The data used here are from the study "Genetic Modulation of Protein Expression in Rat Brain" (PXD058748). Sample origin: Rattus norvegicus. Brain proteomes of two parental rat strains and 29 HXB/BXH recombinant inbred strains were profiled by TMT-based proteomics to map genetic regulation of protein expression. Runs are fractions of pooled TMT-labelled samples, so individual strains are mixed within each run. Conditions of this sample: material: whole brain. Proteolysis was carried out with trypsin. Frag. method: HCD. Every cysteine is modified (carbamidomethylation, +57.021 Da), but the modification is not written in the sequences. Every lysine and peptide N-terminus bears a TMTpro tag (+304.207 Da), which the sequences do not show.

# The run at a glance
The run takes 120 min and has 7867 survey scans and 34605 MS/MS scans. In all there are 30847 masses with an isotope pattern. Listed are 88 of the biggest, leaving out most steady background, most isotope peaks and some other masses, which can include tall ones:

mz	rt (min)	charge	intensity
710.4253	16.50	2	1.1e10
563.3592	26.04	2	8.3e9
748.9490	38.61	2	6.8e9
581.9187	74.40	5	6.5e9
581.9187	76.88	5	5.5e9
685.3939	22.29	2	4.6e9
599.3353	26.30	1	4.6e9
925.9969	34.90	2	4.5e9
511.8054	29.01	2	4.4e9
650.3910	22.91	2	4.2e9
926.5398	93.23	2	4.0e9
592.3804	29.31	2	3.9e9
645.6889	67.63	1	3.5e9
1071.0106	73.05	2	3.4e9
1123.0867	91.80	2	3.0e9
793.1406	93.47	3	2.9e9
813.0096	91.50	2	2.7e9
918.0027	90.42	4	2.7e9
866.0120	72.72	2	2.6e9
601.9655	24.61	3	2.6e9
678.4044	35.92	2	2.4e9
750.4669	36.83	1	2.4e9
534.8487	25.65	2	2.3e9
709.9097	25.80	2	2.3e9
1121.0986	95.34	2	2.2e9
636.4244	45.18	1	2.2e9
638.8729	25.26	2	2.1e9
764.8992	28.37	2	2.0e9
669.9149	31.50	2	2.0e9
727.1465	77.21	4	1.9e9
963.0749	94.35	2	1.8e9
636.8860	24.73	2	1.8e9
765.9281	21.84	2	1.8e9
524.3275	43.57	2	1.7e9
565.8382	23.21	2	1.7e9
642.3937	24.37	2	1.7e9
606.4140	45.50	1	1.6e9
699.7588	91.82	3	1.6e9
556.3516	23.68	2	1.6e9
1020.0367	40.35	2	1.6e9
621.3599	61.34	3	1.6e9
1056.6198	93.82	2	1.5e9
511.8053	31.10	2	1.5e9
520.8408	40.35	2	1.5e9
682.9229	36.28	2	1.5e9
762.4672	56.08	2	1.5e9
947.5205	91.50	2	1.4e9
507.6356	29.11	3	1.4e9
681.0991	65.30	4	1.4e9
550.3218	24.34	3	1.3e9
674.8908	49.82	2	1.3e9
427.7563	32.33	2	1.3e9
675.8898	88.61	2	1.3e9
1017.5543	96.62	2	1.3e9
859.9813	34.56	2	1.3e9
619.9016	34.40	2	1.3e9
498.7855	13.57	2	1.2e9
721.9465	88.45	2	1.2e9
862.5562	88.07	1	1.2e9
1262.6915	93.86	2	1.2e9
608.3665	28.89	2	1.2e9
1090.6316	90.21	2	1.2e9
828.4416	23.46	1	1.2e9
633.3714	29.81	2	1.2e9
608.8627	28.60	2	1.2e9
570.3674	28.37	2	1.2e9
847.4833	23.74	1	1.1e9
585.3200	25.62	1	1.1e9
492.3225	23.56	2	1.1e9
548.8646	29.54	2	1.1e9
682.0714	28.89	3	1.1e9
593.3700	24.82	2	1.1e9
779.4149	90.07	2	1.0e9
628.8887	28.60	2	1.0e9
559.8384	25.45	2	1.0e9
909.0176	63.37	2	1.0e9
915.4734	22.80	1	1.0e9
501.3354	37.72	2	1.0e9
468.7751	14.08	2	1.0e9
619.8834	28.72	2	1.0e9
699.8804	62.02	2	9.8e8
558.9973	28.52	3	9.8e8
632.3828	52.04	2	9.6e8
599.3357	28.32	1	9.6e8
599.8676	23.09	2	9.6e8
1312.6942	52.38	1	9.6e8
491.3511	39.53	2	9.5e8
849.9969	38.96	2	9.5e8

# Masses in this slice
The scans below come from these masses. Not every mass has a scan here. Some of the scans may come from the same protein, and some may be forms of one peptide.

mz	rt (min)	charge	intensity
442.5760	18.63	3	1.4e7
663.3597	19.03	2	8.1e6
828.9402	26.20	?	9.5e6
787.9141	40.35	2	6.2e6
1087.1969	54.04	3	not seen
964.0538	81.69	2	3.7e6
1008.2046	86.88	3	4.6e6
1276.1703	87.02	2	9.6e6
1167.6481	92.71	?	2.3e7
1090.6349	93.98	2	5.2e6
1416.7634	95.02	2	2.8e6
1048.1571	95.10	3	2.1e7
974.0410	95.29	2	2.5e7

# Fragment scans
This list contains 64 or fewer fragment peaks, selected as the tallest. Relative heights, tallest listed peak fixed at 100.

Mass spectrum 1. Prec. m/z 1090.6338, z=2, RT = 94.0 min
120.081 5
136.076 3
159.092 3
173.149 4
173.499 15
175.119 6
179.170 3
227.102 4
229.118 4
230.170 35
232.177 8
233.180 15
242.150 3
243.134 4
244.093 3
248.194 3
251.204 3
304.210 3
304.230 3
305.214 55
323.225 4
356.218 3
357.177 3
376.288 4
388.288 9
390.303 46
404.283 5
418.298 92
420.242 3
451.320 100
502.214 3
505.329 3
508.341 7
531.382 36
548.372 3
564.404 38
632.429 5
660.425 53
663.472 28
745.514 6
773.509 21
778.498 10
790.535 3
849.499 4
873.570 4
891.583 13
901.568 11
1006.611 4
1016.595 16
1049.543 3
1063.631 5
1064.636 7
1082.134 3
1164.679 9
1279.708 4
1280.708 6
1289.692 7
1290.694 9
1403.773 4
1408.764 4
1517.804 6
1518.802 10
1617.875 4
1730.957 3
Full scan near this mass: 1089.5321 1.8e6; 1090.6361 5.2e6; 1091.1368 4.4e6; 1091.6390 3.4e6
Peptide: ILELQDTGDLDVLK
Probability: 0.99
Identified fragments:
y1 451.320
b1 418.298
cleaved tag 305.214
b3 660.425
a1 390.303
y2 564.404
b2 531.382
y3 663.472
b4 773.509
b6 1016.595
y5 891.583
b5 901.568
b11 isotope 1518.802
y4 778.498
b9 isotope 1290.694
y8 1164.679
y7 isotope 1064.636
b9 1289.692
y9 isotope 1280.708
b11 1517.804
a4 745.514
y7 1063.631
a3 632.429
y9 1279.708
int. DL 229.118
y6 1006.611
int. LE 243.134
y5-H2O 873.570
precursor-NH3++ 1082.134
int. LQ 242.150
int. LQD 357.177
int. QD 244.093
int. LEL 356.218

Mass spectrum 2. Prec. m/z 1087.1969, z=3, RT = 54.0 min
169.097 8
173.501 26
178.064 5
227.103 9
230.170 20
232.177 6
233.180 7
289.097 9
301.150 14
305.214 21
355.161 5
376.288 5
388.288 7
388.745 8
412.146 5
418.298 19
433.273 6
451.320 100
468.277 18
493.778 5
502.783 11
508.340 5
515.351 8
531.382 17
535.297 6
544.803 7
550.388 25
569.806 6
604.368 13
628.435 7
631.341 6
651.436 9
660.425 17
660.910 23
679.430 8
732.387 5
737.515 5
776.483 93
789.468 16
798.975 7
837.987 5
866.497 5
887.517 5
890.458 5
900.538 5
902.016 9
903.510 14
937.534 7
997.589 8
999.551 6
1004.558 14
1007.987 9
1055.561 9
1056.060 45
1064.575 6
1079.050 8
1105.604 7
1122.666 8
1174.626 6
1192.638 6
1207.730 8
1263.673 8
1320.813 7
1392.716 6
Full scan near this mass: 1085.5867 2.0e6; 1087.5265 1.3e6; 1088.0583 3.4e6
Peptide: ILEENTTSAEASSEQDGECQPEVK
Probability: 0.99
Identified fragments:
y1 451.320
y4 776.483
y2 550.388
cleaved tag 305.214
b1 418.298
b2 531.382
b3 660.425
b4 789.468
b6 1004.558
b5 903.510
int. CQ 289.097
int. PE 227.103
y3 679.430
b9 1263.673
y4++ 388.745
b7 1105.604
b8 1192.638
y6 1064.575
b10 1392.716
b8-H2O 1174.626
int. QPE 355.161
y5-NH3 887.517

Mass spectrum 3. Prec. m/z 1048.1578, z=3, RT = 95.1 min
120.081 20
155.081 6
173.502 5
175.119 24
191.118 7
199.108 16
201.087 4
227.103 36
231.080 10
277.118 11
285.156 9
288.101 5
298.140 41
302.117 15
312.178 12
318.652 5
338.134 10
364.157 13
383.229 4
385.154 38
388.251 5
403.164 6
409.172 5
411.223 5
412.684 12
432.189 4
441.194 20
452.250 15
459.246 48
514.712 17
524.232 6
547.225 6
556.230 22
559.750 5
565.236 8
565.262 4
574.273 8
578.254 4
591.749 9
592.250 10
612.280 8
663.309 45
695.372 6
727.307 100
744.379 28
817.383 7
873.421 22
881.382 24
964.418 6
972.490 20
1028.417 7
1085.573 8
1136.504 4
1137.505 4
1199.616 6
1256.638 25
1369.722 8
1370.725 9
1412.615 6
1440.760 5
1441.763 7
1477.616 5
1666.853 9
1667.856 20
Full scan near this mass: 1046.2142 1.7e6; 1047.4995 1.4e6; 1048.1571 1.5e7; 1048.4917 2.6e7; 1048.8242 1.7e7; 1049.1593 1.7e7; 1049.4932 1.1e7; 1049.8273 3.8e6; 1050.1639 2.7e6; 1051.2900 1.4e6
Peptide: M[Oxidation]CDPGM[Oxidation]TAFEPEALGNLVEGLDFHR
Probability: 0.99
Identified fragments:
b3 727.307
y3 459.246
b3-CH4SO 663.309
int. PEA 298.140
int. EP 227.103
y6 744.379
y11 1256.638
b5 881.382
y1 175.119
y7 873.421
imm. F 120.081
y8 972.490
int. EP-CO 199.108
int. PGM[Oxidation] 302.117
b1 452.250
y2 312.178
int. FE 277.118
y15 1666.853
y12 isotope 1370.725
int. LGN 285.156
y4 574.273
y9 1085.573
y12 1369.722
b2 612.280
b5-CH4SO 817.383
y13 isotope 1441.763
b6 1028.417
int. PG 155.081
int. PGM[Oxidation]T 403.164
y10 1199.616
b6-CH4SO 964.418
b10-CH4SO 1412.615
int. PEAL 411.223
y13 1440.760
int. EA 201.087
b8-CH4SO isotope 1137.505
b8-CH4SO 1136.504

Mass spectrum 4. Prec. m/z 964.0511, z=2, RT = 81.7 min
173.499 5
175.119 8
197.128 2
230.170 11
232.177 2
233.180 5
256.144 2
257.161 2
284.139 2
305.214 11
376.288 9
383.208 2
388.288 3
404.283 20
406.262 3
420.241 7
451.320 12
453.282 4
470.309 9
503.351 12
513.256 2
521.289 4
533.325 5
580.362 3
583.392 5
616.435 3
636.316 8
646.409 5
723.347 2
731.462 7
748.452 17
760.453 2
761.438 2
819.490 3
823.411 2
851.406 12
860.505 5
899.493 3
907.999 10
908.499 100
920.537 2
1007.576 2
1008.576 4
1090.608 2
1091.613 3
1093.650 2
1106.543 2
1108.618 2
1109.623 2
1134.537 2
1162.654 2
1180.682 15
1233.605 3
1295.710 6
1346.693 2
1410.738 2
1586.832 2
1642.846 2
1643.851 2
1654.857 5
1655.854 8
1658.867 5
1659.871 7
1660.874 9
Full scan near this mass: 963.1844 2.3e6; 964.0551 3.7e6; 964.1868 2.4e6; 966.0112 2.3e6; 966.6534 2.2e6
Peptide: VVLDEFTAPAEK
Probability: 0.99
Identified fragments:
b1 404.283
y4 748.452
y1 451.320
b2 503.351
cleaved tag 305.214
a1 376.288
b4 731.462
b5 860.505
b3 616.435
y5 819.490
y2 580.362
b7-H2O isotope 1091.613
b7 isotope 1109.623
b7-H2O 1090.608
y6 920.537
b6 1007.576
b7 1108.618

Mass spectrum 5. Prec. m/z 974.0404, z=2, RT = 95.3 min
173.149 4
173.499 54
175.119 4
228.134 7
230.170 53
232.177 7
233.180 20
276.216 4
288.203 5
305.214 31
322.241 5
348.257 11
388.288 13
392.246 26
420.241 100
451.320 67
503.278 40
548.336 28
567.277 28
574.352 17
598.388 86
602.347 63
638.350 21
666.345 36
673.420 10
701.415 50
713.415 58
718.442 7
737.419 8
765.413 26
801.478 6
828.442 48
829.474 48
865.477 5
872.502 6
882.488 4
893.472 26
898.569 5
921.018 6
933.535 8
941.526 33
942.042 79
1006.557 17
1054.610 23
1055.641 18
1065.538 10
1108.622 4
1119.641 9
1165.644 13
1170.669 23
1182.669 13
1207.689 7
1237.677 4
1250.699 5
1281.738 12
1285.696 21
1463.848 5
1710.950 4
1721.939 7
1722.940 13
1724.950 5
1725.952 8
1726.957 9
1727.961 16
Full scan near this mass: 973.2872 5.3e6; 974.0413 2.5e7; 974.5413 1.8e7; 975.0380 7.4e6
Peptide: DM[Oxidation]VVQLIDDFK
Probability: 0.99
Identified fragments:
b1 420.241
y2 598.388
precursor-CH4SO++ 942.042
y1 451.320
b3-CH4SO 602.347
y3 713.415
b4-CH4SO 701.415
y4 828.442
b5-CH4SO 829.474
b2-CH4SO 503.278
b3 666.345
y5 941.526
cleaved tag 305.214
b2 567.277
a1 392.246
b4 765.413
b5 893.472
y6 1054.610
b8-CH4SO 1170.669
b9-CH4SO 1285.696
a3 638.350
b7-CH4SO 1055.641
b6 1006.557
y7 1182.669
y7-NH3 1165.644
y8 1281.738
b7 1119.641
a4 737.419
int. VQ 228.134
a5 865.477
y10-CH4SO 1463.848

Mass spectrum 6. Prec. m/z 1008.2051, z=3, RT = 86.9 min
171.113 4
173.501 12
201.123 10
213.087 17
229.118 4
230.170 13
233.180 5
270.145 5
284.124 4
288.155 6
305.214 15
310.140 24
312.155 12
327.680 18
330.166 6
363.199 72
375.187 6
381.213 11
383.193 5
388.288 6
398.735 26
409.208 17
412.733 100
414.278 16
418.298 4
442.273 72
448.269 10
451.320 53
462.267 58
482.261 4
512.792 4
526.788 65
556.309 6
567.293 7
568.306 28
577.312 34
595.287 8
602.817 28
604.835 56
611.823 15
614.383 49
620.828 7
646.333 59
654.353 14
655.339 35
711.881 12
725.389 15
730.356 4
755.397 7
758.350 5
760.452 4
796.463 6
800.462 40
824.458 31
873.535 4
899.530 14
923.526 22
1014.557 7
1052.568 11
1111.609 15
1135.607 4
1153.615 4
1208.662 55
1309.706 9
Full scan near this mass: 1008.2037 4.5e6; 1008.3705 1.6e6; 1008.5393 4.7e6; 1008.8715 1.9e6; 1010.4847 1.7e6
Peptide: HPDAVVETSSLSSVTPPDVWYK
Probability: 0.99
Identified fragments:
b5++ 412.733
b4++ 363.199
b1 442.273
b7++ 526.788
b6++ 462.267
y7++ 604.835
y7 1208.662
y1 451.320
y2 614.383
y3 800.462
b10-H2O++ 655.339
b8++ 577.312
b5 824.458
b8-H2O++ 568.306
int. PPD 310.140
b6 923.526
b3++ 327.680
int. PPDV 409.208
int. PD 213.087
a1 414.278
b4 725.389
cleaved tag 305.214
b9-H2O++ 611.823
y6 1111.609
b3 654.353
y4 899.530
int. PDV 312.155
b11-H2O++ 711.881
b7 1052.568
int. SL 201.123
y8 1309.706
int. PPDVW 595.287
y5 1014.557
b12-H2O++ 755.397
b9++ 620.828
a5 796.463
int. SSL 288.155
int. VET 330.166
y6++ 556.309
int. SSLS 375.187
int. PPDVWY 758.350
int. SSL-H2O 270.145
int. PDAV 383.193
int. PDA 284.124
int. AV 171.113
b8-H2O 1135.607
int. VE 229.118
int. PDAVV 482.261
b8 1153.615

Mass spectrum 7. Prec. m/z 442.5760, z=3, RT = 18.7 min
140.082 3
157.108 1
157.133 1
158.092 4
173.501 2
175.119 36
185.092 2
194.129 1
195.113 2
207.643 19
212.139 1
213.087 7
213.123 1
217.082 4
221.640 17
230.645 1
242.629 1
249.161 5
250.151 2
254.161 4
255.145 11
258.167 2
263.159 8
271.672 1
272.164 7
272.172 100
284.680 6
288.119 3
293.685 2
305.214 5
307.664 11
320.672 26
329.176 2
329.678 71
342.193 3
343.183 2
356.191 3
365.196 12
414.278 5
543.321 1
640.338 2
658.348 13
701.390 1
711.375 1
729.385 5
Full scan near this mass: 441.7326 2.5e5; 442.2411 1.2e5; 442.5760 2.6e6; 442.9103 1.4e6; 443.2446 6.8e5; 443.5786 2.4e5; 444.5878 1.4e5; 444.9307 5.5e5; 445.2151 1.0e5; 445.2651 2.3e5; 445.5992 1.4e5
Peptide: HTDAIPDPR
Probability: 0.99
Identified fragments:
y2 272.172
b3++ 329.678
y1 175.119
b3-H2O++ 320.672
b1++ 221.640
b3 658.348
b4++ 365.196
y2-NH3 255.145
b2-H2O++ 263.159
int. PD 213.087
b2++ 272.164
b4 729.385
cleaved tag 305.214
a1 414.278
y2-H2O 254.161
int. TD 217.082
y1-NH3 158.092
b4-H2O++ 356.191
int. TDA 288.119
int. PD-CO 185.092
b3-H2O 640.338
y4++ 242.629
b2 543.321
y1-H2O 157.108
a4 701.390
b4-H2O 711.375

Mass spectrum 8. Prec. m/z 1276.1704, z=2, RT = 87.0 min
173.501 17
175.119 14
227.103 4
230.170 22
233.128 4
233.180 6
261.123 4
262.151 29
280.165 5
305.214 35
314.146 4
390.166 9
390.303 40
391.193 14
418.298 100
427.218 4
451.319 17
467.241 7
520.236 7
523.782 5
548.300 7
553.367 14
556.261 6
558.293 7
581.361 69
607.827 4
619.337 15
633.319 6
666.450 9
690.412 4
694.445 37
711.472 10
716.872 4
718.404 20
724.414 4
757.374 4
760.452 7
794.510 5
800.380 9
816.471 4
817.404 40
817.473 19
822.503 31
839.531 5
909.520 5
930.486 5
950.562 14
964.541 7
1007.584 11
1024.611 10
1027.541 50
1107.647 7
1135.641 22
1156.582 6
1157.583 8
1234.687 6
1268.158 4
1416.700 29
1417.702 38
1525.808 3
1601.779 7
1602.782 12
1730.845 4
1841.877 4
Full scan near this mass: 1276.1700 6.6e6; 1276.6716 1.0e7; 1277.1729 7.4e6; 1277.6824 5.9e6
Peptide: LYLQQGQPYEPLPSLEESR
Probability: 0.99
Identified fragments:
b1 418.298
b2 581.361
y9 1027.541
y7 817.404
a1 390.303
y12 isotope 1417.702
b3 694.445
cleaved tag 305.214
b4 822.503
y12 1416.700
y2 262.151
b7 1135.641
y1 175.119
b5 950.562
y3 391.193
a2 553.367
y14 isotope 1602.782
b6 1007.584
int. PYE 390.166
y7-NH3 800.380
a3 666.450
y10 isotope 1157.583
y14 1601.779
a7 1107.647
y4 520.236
y5 633.319
y10 1156.582
int. PSLEE 556.261
y8 930.486
a4 794.510
int. PSLE 427.218
int. PY 261.123
int. PY-CO 233.128
int. QQG 314.146
int. EP 227.103

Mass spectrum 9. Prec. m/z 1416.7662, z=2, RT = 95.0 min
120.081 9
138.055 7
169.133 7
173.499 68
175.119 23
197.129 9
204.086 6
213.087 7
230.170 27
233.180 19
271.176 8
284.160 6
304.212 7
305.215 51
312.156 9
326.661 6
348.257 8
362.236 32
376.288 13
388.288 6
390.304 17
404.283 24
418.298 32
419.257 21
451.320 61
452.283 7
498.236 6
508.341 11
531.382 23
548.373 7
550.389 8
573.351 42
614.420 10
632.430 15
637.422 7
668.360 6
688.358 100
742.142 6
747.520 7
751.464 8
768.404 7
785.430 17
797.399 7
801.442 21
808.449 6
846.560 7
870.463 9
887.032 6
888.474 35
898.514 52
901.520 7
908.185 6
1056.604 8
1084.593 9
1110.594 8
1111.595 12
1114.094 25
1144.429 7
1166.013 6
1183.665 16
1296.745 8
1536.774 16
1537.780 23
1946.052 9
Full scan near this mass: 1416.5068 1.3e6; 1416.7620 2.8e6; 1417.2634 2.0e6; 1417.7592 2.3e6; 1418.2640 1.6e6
Peptide: GGPGDISPVVLPNSQPDLPDVWLR
Probability: 0.99
Identified fragments:
b5 688.358
y7 898.514
cleaved tag 305.215
y4 573.351
b7 888.474
b1 362.236
y13 isotope 1537.780
y1 175.119
b2 419.257
b6 801.442
y6 785.430
y13 1536.774
b10 1183.665
int. PDV 312.156
b9 1084.593
b7-H2O 870.463
y9 1110.594
y2-NH3 271.176
b11 1296.745
a9 1056.604
y6-NH3 768.404
int. PDVW 498.236
int. SPV 284.160

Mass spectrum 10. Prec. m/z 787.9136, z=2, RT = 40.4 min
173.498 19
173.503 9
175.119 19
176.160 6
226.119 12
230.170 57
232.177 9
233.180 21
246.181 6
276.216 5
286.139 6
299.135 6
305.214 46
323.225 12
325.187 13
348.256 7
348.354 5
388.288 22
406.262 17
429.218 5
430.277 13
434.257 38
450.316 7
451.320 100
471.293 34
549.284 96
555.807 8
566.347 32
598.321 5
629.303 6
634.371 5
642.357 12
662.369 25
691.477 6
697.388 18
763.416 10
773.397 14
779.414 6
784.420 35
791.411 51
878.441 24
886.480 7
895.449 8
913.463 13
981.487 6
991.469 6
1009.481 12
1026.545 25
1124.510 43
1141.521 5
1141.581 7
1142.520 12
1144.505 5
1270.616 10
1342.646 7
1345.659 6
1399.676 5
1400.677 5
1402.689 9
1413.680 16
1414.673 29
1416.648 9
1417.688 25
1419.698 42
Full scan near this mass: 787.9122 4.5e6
Peptide: EDLESMDK
Probability: 0.99
Identified fragments:
y1 451.320
b2 549.284
b4 791.411
cleaved tag 305.214
b7 1124.510
b1 434.257
y4 784.420
y2 566.347
b3 662.369
y6 1026.545
b5 878.441
y3 697.388
a1 406.262
b4-H2O 773.397
y5 913.463
b6 1009.481
a4 763.416
y5-H2O 895.449
y7 1141.581
a6 981.487
b6-H2O 991.469
a3 634.371

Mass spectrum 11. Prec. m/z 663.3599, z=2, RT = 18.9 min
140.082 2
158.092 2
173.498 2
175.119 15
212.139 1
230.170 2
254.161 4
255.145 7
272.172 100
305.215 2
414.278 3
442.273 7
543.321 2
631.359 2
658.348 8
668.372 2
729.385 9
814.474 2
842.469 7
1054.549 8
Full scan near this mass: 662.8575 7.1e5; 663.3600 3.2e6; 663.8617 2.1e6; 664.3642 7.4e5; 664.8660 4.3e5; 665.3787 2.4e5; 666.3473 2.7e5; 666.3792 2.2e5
Same neutral mass as scan 7, at another charge and at about the same time. Shared peaks include scan 7's b2, b3, b4, y1 and y2.
Peptide: HTDAIPDPR
Probability: 0.99
Identified fragments:
y2 272.172
y1 175.119
b4 729.385
b7 1054.549
b3 658.348
b5 842.469
y2-NH3 255.145
b1 442.273
y2-H2O 254.161
a1 414.278
a5 814.474
cleaved tag 305.215
b2 543.321
y6 668.372
y1-NH3 158.092

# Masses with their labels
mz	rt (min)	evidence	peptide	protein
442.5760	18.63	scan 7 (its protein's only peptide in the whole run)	HTDAIPDPR	Atp2a3 (rests on one peptide)
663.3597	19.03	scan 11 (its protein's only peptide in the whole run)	HTDAIPDPR	Atp2a3 (rests on one peptide)
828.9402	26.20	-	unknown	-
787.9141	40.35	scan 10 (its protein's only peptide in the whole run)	EDLESMDK	Ctdp1 (rests on one peptide)
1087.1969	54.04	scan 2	ILEENTTSAEASSEQDGECQPEVK	Srpk2
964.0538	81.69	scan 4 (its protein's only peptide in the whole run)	VVLDEFTAPAEK	N4bp1 (rests on one peptide)
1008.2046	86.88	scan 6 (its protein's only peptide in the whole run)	HPDAVVETSSLSSVTPPDVWYK	Sbno1 (rests on one peptide)
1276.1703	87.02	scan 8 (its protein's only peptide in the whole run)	LYLQQGQPYEPLPSLEESR	Naprt (rests on one peptide)
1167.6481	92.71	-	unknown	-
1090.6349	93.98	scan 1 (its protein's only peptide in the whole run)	ILELQDTGDLDVLK	Grid1 (rests on one peptide)
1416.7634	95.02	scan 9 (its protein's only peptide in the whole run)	GGPGDISPVVLPNSQPDLPDVWLR	Disp2 (rests on one peptide)
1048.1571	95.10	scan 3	M[Oxidation]CDPGM[Oxidation]TAFEPEALGNLVEGLDFHR	Camk2a
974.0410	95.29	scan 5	DM[Oxidation]VVQLIDDFK	Srpk2

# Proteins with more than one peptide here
- Scans 2 and 5: 2 peptides of non-specific serine/threonine protein kinase (Srpk2, A0A8I6GM61). These scans cover residues 307-317 and 465-488 of its 847 residues.